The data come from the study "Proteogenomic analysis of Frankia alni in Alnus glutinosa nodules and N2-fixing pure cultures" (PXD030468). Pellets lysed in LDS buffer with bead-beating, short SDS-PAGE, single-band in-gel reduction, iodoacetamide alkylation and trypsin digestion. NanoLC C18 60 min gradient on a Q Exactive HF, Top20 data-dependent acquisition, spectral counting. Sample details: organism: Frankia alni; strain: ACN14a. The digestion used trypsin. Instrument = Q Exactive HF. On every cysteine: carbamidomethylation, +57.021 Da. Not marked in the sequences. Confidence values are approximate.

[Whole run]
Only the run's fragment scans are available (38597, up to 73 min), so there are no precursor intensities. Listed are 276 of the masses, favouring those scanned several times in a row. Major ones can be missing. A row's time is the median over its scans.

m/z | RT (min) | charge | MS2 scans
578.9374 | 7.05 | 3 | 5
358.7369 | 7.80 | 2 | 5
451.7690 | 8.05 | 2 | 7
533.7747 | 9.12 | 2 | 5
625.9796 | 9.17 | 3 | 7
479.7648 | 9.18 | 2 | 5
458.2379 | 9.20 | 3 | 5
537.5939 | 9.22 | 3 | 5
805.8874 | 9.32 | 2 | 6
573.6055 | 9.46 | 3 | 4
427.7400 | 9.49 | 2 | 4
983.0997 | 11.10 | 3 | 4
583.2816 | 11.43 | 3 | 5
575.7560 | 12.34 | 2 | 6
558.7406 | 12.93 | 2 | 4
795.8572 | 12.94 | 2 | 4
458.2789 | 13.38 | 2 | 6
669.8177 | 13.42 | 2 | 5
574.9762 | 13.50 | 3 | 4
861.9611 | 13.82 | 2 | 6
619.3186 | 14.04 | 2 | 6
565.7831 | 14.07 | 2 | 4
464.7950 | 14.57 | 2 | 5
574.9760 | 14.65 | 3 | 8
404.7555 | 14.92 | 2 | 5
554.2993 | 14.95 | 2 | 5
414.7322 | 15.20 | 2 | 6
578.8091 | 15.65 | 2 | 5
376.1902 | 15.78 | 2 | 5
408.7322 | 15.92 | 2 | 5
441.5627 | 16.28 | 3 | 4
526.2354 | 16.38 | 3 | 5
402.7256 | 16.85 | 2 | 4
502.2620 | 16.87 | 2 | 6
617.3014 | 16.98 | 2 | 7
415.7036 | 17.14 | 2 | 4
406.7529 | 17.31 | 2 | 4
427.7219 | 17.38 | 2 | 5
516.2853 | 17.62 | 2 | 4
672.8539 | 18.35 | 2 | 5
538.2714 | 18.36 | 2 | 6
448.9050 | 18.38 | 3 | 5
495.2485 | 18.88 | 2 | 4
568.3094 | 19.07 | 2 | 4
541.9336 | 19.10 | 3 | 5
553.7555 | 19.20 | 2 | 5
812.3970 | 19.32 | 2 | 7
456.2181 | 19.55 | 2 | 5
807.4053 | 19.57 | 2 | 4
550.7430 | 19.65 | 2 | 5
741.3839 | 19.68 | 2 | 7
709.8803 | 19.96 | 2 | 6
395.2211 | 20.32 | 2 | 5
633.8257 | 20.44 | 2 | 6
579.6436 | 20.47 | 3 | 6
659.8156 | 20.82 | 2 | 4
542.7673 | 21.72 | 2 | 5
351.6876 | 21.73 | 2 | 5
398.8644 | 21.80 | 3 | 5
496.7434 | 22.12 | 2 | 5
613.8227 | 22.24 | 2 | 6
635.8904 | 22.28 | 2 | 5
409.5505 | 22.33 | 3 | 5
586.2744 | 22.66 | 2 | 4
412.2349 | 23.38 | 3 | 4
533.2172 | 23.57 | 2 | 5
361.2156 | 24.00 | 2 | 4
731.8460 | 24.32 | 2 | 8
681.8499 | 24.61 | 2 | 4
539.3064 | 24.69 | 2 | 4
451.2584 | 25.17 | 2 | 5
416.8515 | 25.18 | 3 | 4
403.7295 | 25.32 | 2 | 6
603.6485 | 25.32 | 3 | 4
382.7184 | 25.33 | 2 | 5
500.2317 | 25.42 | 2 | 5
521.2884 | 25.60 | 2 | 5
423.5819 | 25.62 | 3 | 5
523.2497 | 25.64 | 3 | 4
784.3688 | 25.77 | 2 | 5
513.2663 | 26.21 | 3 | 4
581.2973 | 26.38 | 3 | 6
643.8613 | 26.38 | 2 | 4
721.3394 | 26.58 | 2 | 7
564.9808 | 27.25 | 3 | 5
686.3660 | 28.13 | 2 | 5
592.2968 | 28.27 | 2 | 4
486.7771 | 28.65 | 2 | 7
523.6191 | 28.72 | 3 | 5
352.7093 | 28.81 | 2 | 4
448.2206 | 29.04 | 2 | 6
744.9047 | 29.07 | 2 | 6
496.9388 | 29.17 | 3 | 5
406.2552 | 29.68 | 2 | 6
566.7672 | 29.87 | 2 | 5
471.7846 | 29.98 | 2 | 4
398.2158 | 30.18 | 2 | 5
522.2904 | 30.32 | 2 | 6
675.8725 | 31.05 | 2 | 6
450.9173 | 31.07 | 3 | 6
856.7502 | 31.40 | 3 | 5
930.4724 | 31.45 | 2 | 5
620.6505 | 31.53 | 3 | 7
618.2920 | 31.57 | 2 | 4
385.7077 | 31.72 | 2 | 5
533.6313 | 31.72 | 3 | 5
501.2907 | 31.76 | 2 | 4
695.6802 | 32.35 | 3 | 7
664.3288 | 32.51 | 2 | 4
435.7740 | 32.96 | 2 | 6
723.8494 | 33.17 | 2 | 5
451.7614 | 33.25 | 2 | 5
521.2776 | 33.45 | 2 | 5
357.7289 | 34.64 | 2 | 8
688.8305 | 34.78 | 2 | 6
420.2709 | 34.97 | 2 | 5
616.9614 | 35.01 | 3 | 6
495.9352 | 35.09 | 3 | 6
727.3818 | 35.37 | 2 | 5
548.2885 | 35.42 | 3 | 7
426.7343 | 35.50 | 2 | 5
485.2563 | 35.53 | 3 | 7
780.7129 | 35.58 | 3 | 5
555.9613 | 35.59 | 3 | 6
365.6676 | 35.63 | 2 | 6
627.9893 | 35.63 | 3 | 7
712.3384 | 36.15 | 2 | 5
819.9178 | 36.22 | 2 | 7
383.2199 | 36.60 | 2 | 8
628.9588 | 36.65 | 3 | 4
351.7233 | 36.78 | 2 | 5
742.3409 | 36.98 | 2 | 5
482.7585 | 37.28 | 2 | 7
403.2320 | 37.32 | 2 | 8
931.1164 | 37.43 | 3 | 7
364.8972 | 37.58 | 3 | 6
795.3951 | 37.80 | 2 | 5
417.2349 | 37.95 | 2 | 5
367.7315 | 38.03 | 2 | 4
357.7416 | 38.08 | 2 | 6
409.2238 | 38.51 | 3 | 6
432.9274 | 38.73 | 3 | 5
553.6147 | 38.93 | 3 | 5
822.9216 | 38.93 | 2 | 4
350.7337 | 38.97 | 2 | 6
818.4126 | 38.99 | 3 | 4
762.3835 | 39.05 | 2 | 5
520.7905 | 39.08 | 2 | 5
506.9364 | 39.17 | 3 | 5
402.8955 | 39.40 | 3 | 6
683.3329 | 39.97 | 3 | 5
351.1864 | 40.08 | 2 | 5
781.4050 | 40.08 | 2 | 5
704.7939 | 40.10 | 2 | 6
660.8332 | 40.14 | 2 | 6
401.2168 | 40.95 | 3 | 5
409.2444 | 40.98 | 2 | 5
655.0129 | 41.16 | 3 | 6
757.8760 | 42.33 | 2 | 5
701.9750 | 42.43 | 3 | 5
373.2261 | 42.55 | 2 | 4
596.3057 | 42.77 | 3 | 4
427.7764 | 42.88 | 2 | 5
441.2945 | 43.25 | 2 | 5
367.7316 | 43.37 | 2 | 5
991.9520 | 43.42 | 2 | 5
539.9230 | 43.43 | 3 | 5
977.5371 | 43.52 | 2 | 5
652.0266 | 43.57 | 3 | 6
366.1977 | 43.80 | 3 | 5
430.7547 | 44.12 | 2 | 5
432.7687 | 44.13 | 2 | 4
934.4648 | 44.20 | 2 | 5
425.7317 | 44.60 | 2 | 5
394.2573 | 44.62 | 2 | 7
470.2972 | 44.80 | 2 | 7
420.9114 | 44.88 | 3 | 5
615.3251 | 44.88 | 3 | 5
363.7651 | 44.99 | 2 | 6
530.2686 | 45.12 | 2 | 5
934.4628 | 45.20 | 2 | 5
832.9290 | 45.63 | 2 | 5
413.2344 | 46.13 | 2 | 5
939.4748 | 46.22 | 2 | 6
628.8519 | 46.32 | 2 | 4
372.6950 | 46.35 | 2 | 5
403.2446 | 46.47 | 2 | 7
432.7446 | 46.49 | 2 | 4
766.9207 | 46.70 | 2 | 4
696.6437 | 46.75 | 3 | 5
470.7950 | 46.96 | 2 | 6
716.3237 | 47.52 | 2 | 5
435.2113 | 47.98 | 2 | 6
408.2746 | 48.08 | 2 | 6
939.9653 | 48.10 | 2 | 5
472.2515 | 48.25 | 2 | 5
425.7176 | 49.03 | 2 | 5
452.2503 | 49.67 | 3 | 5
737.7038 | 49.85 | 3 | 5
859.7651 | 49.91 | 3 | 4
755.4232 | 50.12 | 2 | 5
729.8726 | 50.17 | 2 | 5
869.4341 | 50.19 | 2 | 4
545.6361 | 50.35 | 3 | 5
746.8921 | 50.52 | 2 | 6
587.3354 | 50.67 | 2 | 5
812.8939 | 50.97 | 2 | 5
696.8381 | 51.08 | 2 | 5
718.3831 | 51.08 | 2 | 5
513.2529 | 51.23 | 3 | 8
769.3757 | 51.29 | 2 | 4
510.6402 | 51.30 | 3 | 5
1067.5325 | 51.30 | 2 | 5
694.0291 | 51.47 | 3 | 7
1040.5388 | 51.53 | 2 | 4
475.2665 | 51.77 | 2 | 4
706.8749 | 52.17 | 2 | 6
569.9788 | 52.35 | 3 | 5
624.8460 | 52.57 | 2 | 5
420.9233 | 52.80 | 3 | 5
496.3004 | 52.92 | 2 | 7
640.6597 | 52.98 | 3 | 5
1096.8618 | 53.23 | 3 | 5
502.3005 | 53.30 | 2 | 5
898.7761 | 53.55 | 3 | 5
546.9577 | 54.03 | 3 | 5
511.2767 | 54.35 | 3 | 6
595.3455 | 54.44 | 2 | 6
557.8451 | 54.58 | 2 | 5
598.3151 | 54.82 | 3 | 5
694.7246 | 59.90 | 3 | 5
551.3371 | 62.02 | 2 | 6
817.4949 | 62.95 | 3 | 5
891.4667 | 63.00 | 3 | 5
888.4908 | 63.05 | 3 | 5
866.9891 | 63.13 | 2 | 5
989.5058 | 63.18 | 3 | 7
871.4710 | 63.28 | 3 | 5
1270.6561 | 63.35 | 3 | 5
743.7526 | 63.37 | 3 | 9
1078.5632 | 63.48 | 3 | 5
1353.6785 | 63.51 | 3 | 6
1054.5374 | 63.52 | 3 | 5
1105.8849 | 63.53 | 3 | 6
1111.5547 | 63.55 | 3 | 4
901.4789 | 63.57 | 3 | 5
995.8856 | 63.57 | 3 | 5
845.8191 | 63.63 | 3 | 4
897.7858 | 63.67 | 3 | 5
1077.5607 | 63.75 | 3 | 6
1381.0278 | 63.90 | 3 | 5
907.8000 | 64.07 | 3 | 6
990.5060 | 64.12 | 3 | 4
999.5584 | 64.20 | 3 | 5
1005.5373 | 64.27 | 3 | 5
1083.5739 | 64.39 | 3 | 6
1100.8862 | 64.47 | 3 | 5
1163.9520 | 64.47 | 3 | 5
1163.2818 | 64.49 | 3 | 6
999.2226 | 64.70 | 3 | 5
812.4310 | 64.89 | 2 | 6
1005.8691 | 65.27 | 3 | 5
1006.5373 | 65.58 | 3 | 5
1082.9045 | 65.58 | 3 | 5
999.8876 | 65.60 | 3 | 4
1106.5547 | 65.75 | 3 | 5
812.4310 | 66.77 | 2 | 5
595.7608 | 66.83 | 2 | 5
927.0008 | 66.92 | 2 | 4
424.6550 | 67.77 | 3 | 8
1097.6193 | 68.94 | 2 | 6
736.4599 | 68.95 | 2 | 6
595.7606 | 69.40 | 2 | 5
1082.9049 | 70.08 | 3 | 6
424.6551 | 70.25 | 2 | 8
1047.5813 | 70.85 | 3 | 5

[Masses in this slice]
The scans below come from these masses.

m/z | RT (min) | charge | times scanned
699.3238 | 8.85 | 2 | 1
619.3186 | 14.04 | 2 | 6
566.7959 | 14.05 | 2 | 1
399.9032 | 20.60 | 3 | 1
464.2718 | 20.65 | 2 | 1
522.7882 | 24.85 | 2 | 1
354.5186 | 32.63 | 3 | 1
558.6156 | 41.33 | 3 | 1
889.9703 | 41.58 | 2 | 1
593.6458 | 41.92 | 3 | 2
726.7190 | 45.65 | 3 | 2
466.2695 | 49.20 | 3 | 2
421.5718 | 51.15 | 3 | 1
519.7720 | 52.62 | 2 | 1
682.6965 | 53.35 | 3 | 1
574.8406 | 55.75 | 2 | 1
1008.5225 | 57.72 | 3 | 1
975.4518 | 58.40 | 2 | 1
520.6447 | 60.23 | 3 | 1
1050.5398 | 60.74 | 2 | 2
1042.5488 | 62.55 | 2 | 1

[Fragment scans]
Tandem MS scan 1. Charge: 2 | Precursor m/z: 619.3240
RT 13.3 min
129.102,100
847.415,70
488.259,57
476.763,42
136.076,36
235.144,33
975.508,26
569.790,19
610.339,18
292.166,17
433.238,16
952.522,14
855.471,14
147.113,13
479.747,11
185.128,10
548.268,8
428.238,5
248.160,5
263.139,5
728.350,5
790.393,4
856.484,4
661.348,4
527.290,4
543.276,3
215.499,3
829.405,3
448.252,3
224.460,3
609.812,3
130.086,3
Fragment matches: no assignments
Likeliest peptide: unknown

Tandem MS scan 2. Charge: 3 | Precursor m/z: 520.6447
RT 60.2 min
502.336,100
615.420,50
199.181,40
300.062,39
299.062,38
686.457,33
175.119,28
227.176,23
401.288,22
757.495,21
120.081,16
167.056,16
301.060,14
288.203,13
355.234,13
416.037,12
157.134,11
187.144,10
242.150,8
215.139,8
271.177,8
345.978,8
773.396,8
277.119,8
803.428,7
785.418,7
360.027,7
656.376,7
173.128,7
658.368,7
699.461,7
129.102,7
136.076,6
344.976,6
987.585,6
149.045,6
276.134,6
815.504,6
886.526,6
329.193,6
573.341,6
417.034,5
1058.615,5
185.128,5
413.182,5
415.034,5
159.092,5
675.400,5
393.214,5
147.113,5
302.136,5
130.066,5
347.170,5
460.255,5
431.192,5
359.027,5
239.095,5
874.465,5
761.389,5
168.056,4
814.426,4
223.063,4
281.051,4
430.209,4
Fragment matches:
m/z 120.081: immonium F
m/z 157.134: internal AI-CO
m/z 175.119: y1
m/z 185.128: internal AI
m/z 187.144: internal IT-CO
m/z 199.181: a2
m/z 215.139: internal IT
m/z 227.176: b2
m/z 242.150: internal IQ
m/z 271.177: y2-NH3
m/z 276.134: internal QF
m/z 288.203: y2
m/z 302.136: internal ATE
m/z 347.170: internal QFA
m/z 355.234: b3
m/z 401.288: y3
m/z 460.255: internal IQFA
m/z 502.336: y4
m/z 573.341: b5
m/z 615.420: y5
m/z 656.376: b6-H2O
m/z 658.368: y12-H2O(2+)
m/z 686.457: y6
m/z 757.495: y7
m/z 785.418: b7-H2O
m/z 803.428: b7
m/z 874.465: b8
m/z 987.585: y9
m/z 1058.615: y10
Likeliest peptide: IIQFATEAAITILR, probability 99%

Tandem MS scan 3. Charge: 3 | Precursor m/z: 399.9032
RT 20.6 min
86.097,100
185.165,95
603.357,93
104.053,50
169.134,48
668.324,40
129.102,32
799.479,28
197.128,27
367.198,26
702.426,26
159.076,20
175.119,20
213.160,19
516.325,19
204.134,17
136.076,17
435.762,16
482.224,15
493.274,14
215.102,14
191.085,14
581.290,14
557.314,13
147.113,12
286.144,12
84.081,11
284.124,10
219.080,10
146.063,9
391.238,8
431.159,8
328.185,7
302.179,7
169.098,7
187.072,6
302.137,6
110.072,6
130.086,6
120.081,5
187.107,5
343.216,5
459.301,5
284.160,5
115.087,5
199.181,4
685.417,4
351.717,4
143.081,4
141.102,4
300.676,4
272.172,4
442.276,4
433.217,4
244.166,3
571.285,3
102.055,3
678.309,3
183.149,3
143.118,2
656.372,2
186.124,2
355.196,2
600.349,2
Fragment matches:
m/z 84.081: immonium K-NH3
m/z 86.097: immonium L/I
m/z 141.102: internal AP-CO
m/z 159.076: internal DA-CO
m/z 169.098: internal AP
m/z 169.134: internal PV-CO
m/z 175.119: y1
m/z 185.165: a2
m/z 187.072: internal DA
m/z 187.107: internal VS
m/z 197.128: internal PV
m/z 213.160: b2
m/z 215.102: internal VD
m/z 284.124: internal DAP
m/z 284.160: internal PVS
m/z 302.179: y6(2+)
m/z 328.185: b3
m/z 351.717: y7(2+)
m/z 355.196: internal APVS
m/z 391.238: y8-H2O(2+)
m/z 435.762: y9(2+)
m/z 442.276: y4-NH3
m/z 459.301: y4
m/z 493.274: y10(2+)
m/z 516.325: y5
m/z 603.357: y6
m/z 702.426: y7
m/z 799.479: y8
Likeliest peptide: LVDAPVSGGVKR, probability 99%

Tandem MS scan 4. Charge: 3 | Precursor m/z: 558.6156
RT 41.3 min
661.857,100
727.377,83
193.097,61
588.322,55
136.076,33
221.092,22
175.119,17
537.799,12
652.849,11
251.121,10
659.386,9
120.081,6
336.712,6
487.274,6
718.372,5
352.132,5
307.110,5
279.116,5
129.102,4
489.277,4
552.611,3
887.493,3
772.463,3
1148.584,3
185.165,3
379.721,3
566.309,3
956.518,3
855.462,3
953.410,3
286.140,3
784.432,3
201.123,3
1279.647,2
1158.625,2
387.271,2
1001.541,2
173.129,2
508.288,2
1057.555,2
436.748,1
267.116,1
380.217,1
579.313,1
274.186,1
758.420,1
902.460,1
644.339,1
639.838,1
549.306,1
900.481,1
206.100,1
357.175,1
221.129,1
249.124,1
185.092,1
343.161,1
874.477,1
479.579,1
Fragment matches:
m/z 120.081: immonium F
m/z 136.076: immonium Y
m/z 175.119: y1
m/z 193.097: a2
m/z 221.092: b2
m/z 221.129: internal FT-CO
m/z 249.124: internal FT
m/z 251.121: internal MF-CO
m/z 274.186: y2
m/z 279.116: internal MF
m/z 336.712: y5(2+)
m/z 352.132: b3
m/z 387.271: y3
m/z 436.748: y7(2+)
m/z 487.274: y8(2+)
m/z 537.799: y9(2+)
m/z 552.611: precursor-H2O(3+)
m/z 579.313: y10-H2O(2+)
m/z 588.322: y10(2+)
m/z 652.849: y11-H2O(2+)
m/z 661.857: y11(2+)
m/z 718.372: y12-H2O(2+)
m/z 727.377: y12(2+)
m/z 784.432: y6-NH3
m/z 855.462: y7-NH3
m/z 956.518: y8-NH3
m/z 1057.555: y9-NH3
Likeliest peptide: GYMFTTTAEREIVR, probability 99%

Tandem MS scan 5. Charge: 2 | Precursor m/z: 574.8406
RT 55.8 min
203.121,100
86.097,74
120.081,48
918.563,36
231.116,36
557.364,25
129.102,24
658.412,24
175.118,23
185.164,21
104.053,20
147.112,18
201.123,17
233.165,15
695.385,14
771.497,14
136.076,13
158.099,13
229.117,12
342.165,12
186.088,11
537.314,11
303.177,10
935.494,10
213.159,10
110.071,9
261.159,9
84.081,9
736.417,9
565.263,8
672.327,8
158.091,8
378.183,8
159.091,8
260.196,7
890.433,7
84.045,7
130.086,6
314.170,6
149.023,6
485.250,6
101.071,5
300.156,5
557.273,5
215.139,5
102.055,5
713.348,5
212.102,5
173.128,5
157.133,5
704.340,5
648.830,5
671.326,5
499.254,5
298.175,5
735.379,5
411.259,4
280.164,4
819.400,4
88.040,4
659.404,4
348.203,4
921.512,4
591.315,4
Fragment matches:
m/z 84.081: immonium K-NH3
m/z 86.097: immonium L/I
m/z 104.053: immonium M
m/z 120.081: immonium F
m/z 129.102: y1-H2O
m/z 130.086: y1-NH3
m/z 147.112: y1
m/z 173.128: internal TV-CO
m/z 185.164: internal VI-CO
m/z 201.123: internal TV
m/z 203.121: a2
m/z 213.159: internal VI
m/z 215.139: internal LT
m/z 231.116: b2
m/z 233.165: internal FL-CO
m/z 260.196: y2
m/z 261.159: internal FL
m/z 280.164: internal PTV-H2O
m/z 298.175: internal PTV
m/z 300.156: internal TPT
m/z 378.183: b3
m/z 411.259: internal PTVI
m/z 557.364: y5
m/z 658.412: y6
m/z 771.497: y7
m/z 918.563: y8
Likeliest peptide: MVFLTPTVIK, probability 99%

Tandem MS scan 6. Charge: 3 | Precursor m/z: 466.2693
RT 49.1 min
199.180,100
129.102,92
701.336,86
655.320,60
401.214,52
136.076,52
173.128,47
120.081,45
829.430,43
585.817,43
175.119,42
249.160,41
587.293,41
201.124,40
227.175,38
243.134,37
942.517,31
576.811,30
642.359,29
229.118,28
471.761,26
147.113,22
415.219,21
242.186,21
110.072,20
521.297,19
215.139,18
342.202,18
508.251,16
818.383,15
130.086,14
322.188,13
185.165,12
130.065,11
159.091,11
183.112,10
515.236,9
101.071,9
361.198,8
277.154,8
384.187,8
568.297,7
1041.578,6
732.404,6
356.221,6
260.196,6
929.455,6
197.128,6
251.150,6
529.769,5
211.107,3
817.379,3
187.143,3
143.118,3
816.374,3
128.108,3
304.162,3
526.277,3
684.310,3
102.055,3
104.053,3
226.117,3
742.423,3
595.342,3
Fragment matches:
m/z 102.055: immonium E
m/z 159.091: immonium W
m/z 175.119: y1
m/z 199.180: a2
m/z 201.124: internal EV-CO
m/z 211.107: internal EV-H2O
m/z 215.139: internal LE-CO
m/z 227.175: b2
m/z 229.118: internal EV
m/z 242.186: internal LK
m/z 243.134: internal LE
m/z 304.162: y2
m/z 342.202: internal LEV
m/z 356.221: b3
m/z 384.187: y3-NH3
m/z 401.214: y3
m/z 415.219: y6(2+)
m/z 471.761: y7(2+)
m/z 521.297: y8(2+)
m/z 526.277: internal KNWP
m/z 576.811: y9-H2O(2+)
m/z 585.817: y9(2+)
m/z 587.293: y4
m/z 642.359: y10(2+)
m/z 684.310: y5-NH3
m/z 701.336: y5
m/z 829.430: y6
m/z 942.517: y7
m/z 1041.578: y8
Likeliest peptide: ILEVLKNWPER, probability 99%

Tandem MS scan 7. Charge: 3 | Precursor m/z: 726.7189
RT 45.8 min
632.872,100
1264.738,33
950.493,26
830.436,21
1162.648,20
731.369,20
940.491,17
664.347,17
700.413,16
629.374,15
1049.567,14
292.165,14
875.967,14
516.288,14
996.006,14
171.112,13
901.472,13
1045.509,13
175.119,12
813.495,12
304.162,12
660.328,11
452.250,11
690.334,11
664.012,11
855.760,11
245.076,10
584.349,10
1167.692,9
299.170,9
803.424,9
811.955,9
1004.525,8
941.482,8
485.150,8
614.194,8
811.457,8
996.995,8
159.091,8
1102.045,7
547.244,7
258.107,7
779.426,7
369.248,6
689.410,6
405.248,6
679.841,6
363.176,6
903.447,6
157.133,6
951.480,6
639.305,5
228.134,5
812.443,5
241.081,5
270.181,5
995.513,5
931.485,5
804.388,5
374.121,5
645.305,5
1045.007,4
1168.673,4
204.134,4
Fragment matches:
m/z 171.112: b2
m/z 175.119: y1
m/z 228.134: internal VQ
m/z 245.076: internal ED
m/z 258.107: internal QE
m/z 299.170: b3
m/z 369.248: internal LAIA
m/z 374.121: internal EED
m/z 452.250: internal PPEK
m/z 516.288: y5
m/z 584.349: y11(2+)
m/z 629.374: y6
m/z 632.872: y12(2+)
m/z 689.410: y13(2+)
m/z 700.413: y7
m/z 731.369: b13-NH3(2+)
m/z 811.457: y15(2+)
m/z 811.955: y15(2+) iso1
m/z 813.495: y8
m/z 875.967: y16(2+)
m/z 931.485: y17-H2O(2+)
m/z 940.491: y17(2+)
m/z 995.513: y18-H2O(2+)
m/z 996.006: y18-NH3(2+)
m/z 1004.525: y18(2+)
m/z 1167.692: y11
m/z 1264.738: y12
Likeliest peptide: AVQEEDELPPEKLAIANVGR, probability 99%

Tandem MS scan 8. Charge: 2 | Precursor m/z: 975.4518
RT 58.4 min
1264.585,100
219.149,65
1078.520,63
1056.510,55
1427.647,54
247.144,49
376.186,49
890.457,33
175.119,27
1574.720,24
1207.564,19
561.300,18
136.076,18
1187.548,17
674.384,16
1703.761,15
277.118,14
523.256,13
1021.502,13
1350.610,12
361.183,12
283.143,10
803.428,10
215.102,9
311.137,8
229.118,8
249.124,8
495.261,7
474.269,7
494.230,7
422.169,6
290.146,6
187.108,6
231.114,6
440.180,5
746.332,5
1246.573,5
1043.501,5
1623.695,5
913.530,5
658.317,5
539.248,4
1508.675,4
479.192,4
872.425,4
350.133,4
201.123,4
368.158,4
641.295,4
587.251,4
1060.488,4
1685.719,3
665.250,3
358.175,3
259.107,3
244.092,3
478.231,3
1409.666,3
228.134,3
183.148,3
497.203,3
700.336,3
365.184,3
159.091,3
Fragment matches:
m/z 136.076: immonium Y
m/z 175.119: y1
m/z 201.123: internal LS
m/z 219.149: a2
m/z 229.118: internal VE
m/z 244.092: internal GEG
m/z 247.144: b2
m/z 249.124: internal EF-CO
m/z 259.107: internal EF-H2O
m/z 277.118: internal EF
m/z 283.143: internal FY-CO
m/z 290.146: y2
m/z 311.137: internal FY
m/z 350.133: internal YGE
m/z 358.175: b3-H2O
m/z 361.183: y3
m/z 368.158: internal FYG
m/z 376.186: b3
m/z 422.169: internal EFY-H2O
m/z 440.180: internal EFY
m/z 474.269: y4
m/z 495.261: a4
m/z 497.203: internal EFYG
m/z 523.256: b4
m/z 539.248: internal VEFY
m/z 561.300: y5
m/z 674.384: y6
m/z 803.428: y7
m/z 890.457: y8
m/z 1021.502: y9
m/z 1078.520: y10
m/z 1207.564: y11
m/z 1246.573: y12-H2O
m/z 1264.585: y12
m/z 1427.647: y13
m/z 1574.720: y14
m/z 1703.761: y15
Likeliest peptide: FVEFYGEGMSELSLADR, probability 99%

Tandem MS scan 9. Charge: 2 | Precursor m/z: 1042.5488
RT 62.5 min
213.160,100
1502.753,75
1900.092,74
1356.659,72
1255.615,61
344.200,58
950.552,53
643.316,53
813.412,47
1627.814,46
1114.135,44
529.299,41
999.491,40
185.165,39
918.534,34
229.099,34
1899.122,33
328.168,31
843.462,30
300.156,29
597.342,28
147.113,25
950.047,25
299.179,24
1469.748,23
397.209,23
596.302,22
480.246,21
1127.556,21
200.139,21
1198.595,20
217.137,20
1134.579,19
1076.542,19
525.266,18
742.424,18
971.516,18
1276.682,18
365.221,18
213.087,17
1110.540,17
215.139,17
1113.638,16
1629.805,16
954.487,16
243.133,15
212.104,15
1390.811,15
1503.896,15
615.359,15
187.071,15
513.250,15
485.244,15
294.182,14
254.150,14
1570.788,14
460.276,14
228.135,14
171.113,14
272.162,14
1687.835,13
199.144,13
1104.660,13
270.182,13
Fragment matches:
m/z 147.113: y1
m/z 171.113: internal IG
m/z 185.165: a2
m/z 187.071: internal DA
m/z 213.160: b2
m/z 215.139: internal TL
m/z 254.150: internal IGT-H2O
m/z 272.162: internal IGT
m/z 294.182: y2
m/z 344.200: b3
m/z 365.221: y3
m/z 480.246: y4
m/z 597.342: b6-H2O
m/z 615.359: b6
m/z 643.316: y5
m/z 813.412: y7
m/z 999.491: y8
m/z 1127.556: y9
m/z 1198.595: y10
m/z 1255.615: y11
m/z 1356.659: y12
m/z 1469.748: y13
m/z 1570.788: y14
m/z 1627.814: y15
Likeliest peptide: IVMIGTLTGAQWGLYDAFK, probability 50%; else IVMIGTLTGAQWGIYDAFK, probability 50%
Leucine and isoleucine cannot be told apart here.

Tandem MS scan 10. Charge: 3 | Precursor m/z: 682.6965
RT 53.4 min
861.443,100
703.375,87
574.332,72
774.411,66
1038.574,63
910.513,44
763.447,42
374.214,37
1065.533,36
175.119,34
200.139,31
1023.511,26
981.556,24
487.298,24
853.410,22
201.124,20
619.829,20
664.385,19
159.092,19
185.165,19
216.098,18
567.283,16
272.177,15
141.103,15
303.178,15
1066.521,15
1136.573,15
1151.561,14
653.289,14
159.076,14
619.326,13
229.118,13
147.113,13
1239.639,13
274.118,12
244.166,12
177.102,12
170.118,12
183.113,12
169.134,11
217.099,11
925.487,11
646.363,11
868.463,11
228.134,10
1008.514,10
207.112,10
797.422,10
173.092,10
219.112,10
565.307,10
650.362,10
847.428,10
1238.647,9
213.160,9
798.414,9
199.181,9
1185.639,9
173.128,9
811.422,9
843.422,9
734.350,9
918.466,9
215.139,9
Fragment matches: no assignments
Likeliest peptide: unidentified

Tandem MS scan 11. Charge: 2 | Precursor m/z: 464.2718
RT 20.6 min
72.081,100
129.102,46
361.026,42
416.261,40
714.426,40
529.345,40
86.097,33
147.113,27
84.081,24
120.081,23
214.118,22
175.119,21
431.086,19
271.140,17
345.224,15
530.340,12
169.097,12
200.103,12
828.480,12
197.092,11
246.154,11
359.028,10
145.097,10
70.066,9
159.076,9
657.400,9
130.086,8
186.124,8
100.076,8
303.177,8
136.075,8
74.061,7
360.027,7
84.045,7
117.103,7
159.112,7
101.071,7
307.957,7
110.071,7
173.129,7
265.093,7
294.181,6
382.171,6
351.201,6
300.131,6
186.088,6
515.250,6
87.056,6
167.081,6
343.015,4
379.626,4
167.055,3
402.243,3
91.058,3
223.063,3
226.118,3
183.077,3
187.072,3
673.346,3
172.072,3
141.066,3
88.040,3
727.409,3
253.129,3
Fragment matches:
m/z 72.081: immonium V
m/z 84.045: immonium Q-NH3
m/z 86.097: immonium L/I
m/z 87.056: immonium N
m/z 101.071: immonium Q
m/z 172.072: internal NG
m/z 175.119: y1
m/z 186.088: internal GQ
m/z 186.124: a2
m/z 197.092: b2-NH3
m/z 214.118: b2
m/z 246.154: y2
m/z 253.129: b3-H2O
m/z 271.140: b3
m/z 300.131: internal NGQ
m/z 345.224: y3
m/z 382.171: b4-NH3
m/z 416.261: y4
m/z 529.345: y5
m/z 657.400: y6
m/z 714.426: y7
Likeliest peptide: VNGQLAVAR, probability 99%

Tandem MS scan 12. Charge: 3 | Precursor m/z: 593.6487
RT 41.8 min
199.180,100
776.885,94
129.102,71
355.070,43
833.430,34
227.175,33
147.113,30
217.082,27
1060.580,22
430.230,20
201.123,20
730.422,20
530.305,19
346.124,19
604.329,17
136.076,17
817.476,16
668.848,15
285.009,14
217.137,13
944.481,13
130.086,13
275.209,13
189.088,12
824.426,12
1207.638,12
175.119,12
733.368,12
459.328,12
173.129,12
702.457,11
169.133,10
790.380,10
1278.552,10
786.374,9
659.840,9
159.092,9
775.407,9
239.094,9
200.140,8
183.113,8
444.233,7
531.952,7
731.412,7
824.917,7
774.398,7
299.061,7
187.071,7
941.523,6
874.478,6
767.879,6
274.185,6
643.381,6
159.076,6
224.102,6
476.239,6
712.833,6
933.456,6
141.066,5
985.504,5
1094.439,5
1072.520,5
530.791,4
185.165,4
Fragment matches:
m/z 129.102: y1-H2O
m/z 130.086: y1-NH3
m/z 147.113: y1
m/z 159.092: immonium W
m/z 173.129: internal LS-CO
m/z 183.113: internal LS-H2O
m/z 189.088: internal SE-CO
m/z 199.180: a2
m/z 200.140: internal AK
m/z 201.123: internal LS
m/z 217.082: internal SE
m/z 227.175: b2
m/z 275.209: y2
m/z 346.124: internal SEE
m/z 459.328: y4
m/z 530.791: y9(2+)
m/z 604.329: y10(2+)
m/z 659.840: y11-H2O(2+)
m/z 668.848: y11(2+)
m/z 702.457: y6
m/z 733.368: y12(2+)
m/z 767.879: y13-H2O(2+)
m/z 776.885: y13(2+)
m/z 817.476: y7
m/z 824.426: y14-H2O(2+)
m/z 824.917: y14-NH3(2+)
m/z 833.430: y14(2+)
m/z 1060.580: y9
m/z 1207.638: y10
Likeliest peptide: ILSEEFGWDKDLAKK, probability 99%

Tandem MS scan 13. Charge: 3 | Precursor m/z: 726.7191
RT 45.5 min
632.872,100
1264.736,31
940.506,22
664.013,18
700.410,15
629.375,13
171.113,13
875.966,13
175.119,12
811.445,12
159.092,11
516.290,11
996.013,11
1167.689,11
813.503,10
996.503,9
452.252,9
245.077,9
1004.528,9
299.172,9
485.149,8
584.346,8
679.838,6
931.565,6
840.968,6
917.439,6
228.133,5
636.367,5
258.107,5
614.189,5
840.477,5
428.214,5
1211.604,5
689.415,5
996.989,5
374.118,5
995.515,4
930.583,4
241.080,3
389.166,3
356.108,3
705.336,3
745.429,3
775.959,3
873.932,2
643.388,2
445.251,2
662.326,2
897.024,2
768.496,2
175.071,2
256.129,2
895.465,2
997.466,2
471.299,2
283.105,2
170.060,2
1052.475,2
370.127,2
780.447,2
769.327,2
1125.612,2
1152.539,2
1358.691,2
Same precursor as scan 7 and at about the same time. Recurring here: scan 7's y11, y11(2+), y12, y12(2+), y13(2+), y15(2+), y16(2+) and y18(2+).
Fragment matches:
m/z 171.113: b2
m/z 175.119: y1
m/z 228.133: internal VQ
m/z 245.077: internal ED
m/z 258.107: internal QE
m/z 299.172: b3
m/z 356.108: internal EED-H2O
m/z 374.118: internal EED
m/z 428.214: b4
m/z 445.251: y4
m/z 452.252: internal PPEK
m/z 471.299: y9(2+)
m/z 516.290: y5
m/z 584.346: y11(2+)
m/z 629.375: y6
m/z 632.872: y12(2+)
m/z 689.415: y13(2+)
m/z 700.410: y7
m/z 745.429: y14-NH3(2+)
m/z 811.445: y15(2+)
m/z 813.503: y8
m/z 875.966: y16(2+)
m/z 995.515: y18-H2O(2+)
m/z 996.013: y18-NH3(2+)
m/z 1004.528: y18(2+)
m/z 1167.689: y11
m/z 1264.736: y12
Likeliest peptide: AVQEEDELPPEKLAIANVGR, probability 99%

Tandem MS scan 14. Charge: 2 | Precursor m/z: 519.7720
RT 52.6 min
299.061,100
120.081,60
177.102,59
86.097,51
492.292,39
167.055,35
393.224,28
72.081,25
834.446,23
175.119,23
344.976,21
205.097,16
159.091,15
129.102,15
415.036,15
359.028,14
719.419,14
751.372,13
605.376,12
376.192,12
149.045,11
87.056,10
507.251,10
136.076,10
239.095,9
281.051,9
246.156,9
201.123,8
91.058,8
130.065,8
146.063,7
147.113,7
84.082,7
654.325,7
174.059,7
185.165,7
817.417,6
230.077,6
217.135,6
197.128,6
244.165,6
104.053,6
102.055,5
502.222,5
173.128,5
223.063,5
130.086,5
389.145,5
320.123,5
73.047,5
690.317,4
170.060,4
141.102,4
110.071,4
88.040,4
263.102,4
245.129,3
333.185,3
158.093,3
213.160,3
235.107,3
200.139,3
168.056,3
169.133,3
Fragment matches:
m/z 72.081: immonium V
m/z 86.097: immonium L/I
m/z 87.056: immonium N
m/z 88.040: immonium D
m/z 120.081: immonium F
m/z 158.093: y1-NH3
m/z 175.119: y1
m/z 177.102: a2
m/z 185.165: internal LV-CO
m/z 205.097: b2
m/z 213.160: internal LV
m/z 230.077: internal DN
m/z 235.107: internal FD-CO
m/z 246.156: y2
m/z 263.102: internal FD
m/z 320.123: b3
m/z 393.224: y3
m/z 492.292: y4
m/z 605.376: y5
m/z 719.419: y6
m/z 817.417: y7-NH3
m/z 834.446: y7
Likeliest peptide: GFDNLVFAR, probability 99%

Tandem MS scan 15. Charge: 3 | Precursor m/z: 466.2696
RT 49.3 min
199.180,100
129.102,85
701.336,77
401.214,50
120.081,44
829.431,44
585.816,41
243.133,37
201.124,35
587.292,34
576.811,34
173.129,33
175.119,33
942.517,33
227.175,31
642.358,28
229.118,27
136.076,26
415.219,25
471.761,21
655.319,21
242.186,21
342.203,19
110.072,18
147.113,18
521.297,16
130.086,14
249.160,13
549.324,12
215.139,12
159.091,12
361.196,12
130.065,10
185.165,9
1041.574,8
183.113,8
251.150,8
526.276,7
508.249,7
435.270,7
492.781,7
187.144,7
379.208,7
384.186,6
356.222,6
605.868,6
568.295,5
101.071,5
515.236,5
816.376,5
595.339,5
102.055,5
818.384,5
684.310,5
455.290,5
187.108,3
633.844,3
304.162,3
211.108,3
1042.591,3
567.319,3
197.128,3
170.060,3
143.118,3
Same precursor as scan 6 and at about the same time. Recurring here: scan 6's y6, y6(2+), y7, y7(2+), y8, y8(2+), y9(2+) and y10(2+).
Fragment matches:
m/z 102.055: immonium E
m/z 159.091: immonium W
m/z 175.119: y1
m/z 199.180: a2
m/z 201.124: internal EV-CO
m/z 211.108: internal EV-H2O
m/z 215.139: internal LE-CO
m/z 227.175: b2
m/z 229.118: internal EV
m/z 242.186: internal LK
m/z 243.133: internal LE
m/z 304.162: y2
m/z 342.203: internal LEV
m/z 356.222: b3
m/z 384.186: y3-NH3
m/z 401.214: y3
m/z 415.219: y6(2+)
m/z 455.290: b4
m/z 471.761: y7(2+)
m/z 521.297: y8(2+)
m/z 526.276: internal KNWP
m/z 576.811: y9-H2O(2+)
m/z 585.816: y9(2+)
m/z 587.292: y4
m/z 633.844: y10-NH3(2+)
m/z 642.358: y10(2+)
m/z 684.310: y5-NH3
m/z 701.336: y5
m/z 829.431: y6
m/z 942.517: y7
m/z 1041.574: y8
Likeliest peptide: ILEVLKNWPER, probability 99%

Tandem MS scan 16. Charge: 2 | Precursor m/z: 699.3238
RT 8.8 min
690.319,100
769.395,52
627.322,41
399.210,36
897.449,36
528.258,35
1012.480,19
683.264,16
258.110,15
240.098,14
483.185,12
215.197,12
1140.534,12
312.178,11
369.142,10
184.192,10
Fragment matches: no assignments
Likeliest peptide: none found

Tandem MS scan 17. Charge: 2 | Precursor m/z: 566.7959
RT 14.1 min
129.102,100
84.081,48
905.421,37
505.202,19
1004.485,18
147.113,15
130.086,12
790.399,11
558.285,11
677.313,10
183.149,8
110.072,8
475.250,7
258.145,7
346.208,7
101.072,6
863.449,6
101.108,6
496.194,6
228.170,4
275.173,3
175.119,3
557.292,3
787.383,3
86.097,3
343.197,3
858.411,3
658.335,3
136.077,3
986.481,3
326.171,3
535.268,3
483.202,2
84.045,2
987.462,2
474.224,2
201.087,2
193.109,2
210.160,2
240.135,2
Fragment matches:
m/z 84.045: immonium E-H2O
m/z 84.081: immonium K-NH3
m/z 86.097: immonium L/I
m/z 101.072: immonium Q
m/z 101.108: a1
m/z 129.102: y1-H2O
m/z 130.086: y1-NH3
m/z 147.113: y1
m/z 201.087: internal EA
m/z 210.160: b2-H2O
m/z 228.170: b2
m/z 258.145: y2-NH3
m/z 275.173: y2
m/z 326.171: b3-NH3
m/z 343.197: b3
m/z 346.208: y3
m/z 475.250: y4
m/z 558.285: precursor-NH3(2+)
m/z 658.335: b6
m/z 677.313: y6
m/z 787.383: b7
m/z 790.399: y7
m/z 858.411: b8
m/z 905.421: y8
m/z 986.481: b9
m/z 987.462: y9-NH3
m/z 1004.485: y9
Likeliest peptide: KVDISDEAQK, probability 98%

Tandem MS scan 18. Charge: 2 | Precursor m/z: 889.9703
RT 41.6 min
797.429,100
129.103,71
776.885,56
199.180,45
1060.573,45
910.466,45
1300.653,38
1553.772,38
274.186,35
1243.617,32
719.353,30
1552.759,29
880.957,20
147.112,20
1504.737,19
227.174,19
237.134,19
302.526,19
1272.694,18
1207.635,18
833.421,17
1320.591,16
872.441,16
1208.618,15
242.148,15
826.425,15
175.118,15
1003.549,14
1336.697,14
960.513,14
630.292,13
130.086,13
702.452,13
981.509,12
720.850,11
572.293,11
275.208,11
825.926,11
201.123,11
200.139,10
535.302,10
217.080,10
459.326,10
Same neutral mass as scan 12, in a different charge state and at about the same time. Shared peaks include that scan's y1, y2, y4, y6, y9, y10, y13(2+) and y14(2+).
Fragment matches:
m/z 129.103: y1-H2O
m/z 130.086: y1-NH3
m/z 147.112: y1
m/z 199.180: a2
m/z 200.139: internal AK
m/z 201.123: internal LS
m/z 217.080: internal SE
m/z 227.174: b2
m/z 275.208: y2
m/z 459.326: y4
m/z 572.293: b5
m/z 702.452: y6
m/z 719.353: b6
m/z 776.885: y13(2+)
m/z 833.421: y14(2+)
m/z 880.957: precursor-H2O(2+)
m/z 1003.549: y8
m/z 1060.573: y9
m/z 1207.635: y10
m/z 1320.591: b11
m/z 1336.697: y11
m/z 1504.737: b13
m/z 1552.759: y13
m/z 1553.772: y13 iso1
Likeliest peptide: ILSEEFGWDKDLAKK, probability 99%

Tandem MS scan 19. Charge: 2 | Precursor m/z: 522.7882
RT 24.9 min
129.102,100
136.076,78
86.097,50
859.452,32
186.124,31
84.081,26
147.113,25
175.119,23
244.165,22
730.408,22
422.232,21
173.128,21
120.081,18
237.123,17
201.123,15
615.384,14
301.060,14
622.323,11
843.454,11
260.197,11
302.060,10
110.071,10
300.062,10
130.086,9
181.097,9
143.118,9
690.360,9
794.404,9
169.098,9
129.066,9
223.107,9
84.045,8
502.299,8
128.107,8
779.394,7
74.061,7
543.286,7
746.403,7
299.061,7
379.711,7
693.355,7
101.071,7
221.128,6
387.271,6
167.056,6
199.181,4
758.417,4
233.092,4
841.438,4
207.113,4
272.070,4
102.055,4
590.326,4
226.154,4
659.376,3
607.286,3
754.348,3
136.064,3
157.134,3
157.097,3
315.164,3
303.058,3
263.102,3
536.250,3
Fragment matches:
m/z 84.045: immonium E-H2O
m/z 84.081: immonium K-NH3
m/z 86.097: immonium L/I
m/z 102.055: immonium E
m/z 169.098: b2-NH3
m/z 175.119: y1
m/z 186.124: b2
m/z 315.164: b3
m/z 387.271: y3
m/z 502.299: y4
m/z 615.384: y5
m/z 730.408: y6
m/z 841.438: y7-H2O
m/z 859.452: y7
Likeliest peptide: GKEDLDIVR, probability 99%

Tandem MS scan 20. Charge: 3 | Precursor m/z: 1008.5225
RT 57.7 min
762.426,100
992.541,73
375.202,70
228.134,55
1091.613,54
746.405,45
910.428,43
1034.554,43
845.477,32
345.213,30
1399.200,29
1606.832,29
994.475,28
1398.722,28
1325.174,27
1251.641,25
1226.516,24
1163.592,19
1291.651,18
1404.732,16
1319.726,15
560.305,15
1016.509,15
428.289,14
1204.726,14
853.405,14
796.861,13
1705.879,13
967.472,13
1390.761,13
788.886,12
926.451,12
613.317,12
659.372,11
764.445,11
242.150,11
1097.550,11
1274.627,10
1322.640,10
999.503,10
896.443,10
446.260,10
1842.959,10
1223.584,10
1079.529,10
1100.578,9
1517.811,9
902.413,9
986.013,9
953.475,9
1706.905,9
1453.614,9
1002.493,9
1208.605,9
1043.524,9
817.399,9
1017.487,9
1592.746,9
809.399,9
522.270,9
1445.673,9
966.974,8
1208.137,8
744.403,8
Fragment matches:
m/z 228.134: b2
m/z 345.213: y3
m/z 375.202: b3
m/z 446.260: y4
m/z 522.270: b4
m/z 560.305: y5
m/z 659.372: y6
m/z 746.405: y7
m/z 809.399: b14(2+)
m/z 845.477: y8
m/z 992.541: y9
Likeliest peptide: NLFFSTDVEKHVAEADIIFVSVNTPTK selected as M+2, probability 90%

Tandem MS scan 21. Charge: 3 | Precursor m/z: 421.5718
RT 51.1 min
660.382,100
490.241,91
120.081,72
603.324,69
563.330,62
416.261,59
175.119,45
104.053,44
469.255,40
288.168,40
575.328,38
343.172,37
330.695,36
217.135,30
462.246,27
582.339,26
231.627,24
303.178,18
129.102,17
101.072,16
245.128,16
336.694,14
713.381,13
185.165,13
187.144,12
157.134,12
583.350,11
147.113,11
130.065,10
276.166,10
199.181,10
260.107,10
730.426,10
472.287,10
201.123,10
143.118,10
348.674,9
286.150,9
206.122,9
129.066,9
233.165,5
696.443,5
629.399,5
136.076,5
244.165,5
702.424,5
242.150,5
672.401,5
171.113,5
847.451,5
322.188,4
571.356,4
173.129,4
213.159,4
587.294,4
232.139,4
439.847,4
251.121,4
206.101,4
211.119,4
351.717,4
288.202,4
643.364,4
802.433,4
Fragment matches:
m/z 101.072: immonium Q
m/z 120.081: immonium F
m/z 175.119: y1
m/z 211.119: b2-NH3
m/z 217.135: internal PF-CO
m/z 242.150: internal LQ
m/z 245.128: internal PF
m/z 286.150: y2-NH3
m/z 303.178: y2
m/z 330.695: y5(2+)
m/z 343.172: b3
m/z 416.261: y3
m/z 462.246: a4
m/z 490.241: b4
m/z 563.330: y4
m/z 575.328: a5
m/z 603.324: b5
m/z 660.382: y5
m/z 847.451: b7
Likeliest peptide: ARDFLPFLQR, probability 99%

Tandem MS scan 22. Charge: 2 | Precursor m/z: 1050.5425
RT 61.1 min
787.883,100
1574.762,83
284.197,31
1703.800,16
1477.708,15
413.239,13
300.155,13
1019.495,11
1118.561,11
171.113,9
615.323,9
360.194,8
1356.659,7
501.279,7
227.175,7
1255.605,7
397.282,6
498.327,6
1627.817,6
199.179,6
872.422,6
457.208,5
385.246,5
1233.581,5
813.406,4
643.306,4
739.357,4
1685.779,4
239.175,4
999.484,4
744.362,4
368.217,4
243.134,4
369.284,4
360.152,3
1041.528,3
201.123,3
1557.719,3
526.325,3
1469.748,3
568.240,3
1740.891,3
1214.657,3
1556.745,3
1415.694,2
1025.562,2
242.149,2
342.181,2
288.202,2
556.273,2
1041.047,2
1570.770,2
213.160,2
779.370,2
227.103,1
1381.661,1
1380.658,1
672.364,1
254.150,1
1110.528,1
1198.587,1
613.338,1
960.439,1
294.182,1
Fragment matches:
m/z 213.160: b2
m/z 294.182: y2
m/z 342.181: b3-H2O
m/z 360.194: b3
m/z 613.338: b6-H2O
m/z 643.306: y5
m/z 739.357: y6-NH3
m/z 813.406: y7
m/z 999.484: y8
m/z 1041.528: precursor-H2O(2+)
m/z 1110.528: y9-NH3
m/z 1198.587: y10
m/z 1255.605: y11
m/z 1356.659: y12
m/z 1469.748: y13
m/z 1570.770: y14
m/z 1627.817: y15
m/z 1740.891: y16
Likeliest peptide: IVM[Oxidation]IGTLTGAQWGLYDAFK, probability 45%; else IVM[Oxidation]IGTLTGAQWGIYDAFK, probability 45%
Leucine and isoleucine cannot be told apart here.

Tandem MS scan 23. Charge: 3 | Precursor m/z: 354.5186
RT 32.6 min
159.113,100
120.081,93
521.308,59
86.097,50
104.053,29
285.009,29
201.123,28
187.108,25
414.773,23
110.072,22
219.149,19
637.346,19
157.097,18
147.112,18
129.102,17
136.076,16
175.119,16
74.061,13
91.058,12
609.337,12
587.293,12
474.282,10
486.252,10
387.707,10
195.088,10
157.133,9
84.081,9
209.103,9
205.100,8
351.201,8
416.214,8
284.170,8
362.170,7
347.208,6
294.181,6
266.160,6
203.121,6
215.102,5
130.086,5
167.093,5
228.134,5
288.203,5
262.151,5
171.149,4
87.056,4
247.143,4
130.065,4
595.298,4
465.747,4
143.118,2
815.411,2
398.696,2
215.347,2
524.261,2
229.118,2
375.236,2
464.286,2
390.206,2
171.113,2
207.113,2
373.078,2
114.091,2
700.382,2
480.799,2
Fragment matches:
m/z 74.061: y1(2+)
m/z 84.081: immonium K-NH3
m/z 86.097: immonium L/I
m/z 104.053: immonium M
m/z 110.072: immonium H
m/z 120.081: immonium F
m/z 129.102: y1-H2O
m/z 130.086: y1-NH3
m/z 147.112: y1
m/z 219.149: a2
m/z 247.143: b2
m/z 266.160: y2-H2O
m/z 284.170: y2
m/z 362.170: b3
m/z 486.252: y4
m/z 587.293: y5
m/z 700.382: y6
m/z 815.411: y7
Likeliest peptide: FVDLTMAHK, probability 98%

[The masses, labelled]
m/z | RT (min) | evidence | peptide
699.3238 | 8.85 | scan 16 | unknown
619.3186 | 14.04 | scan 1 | unknown
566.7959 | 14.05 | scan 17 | KVDISDEAQK
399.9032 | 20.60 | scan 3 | LVDAPVSGGVKR
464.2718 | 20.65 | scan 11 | VNGQLAVAR
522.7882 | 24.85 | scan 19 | GKEDLDIVR
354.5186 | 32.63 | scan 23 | FVDLTMAHK
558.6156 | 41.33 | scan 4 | GYMFTTTAEREIVR
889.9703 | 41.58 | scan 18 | ILSEEFGWDKDLAKK
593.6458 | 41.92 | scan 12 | ILSEEFGWDKDLAKK
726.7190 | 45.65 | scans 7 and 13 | AVQEEDELPPEKLAIANVGR
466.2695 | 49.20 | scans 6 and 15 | ILEVLKNWPER
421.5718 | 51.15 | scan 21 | ARDFLPFLQR
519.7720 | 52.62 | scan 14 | GFDNLVFAR
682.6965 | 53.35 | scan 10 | unknown
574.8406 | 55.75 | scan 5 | MVFLTPTVIK
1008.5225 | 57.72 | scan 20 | NLFFSTDVEKHVAEADIIFVSVNTPTK selected as M+2
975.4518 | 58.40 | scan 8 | FVEFYGEGMSELSLADR
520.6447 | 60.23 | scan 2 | IIQFATEAAITILR
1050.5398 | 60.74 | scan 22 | IVM[Oxidation]IGTLTGAQWGLYDAFK (I or L uncertain)
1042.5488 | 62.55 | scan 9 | IVMIGTLTGAQWGLYDAFK (I or L uncertain)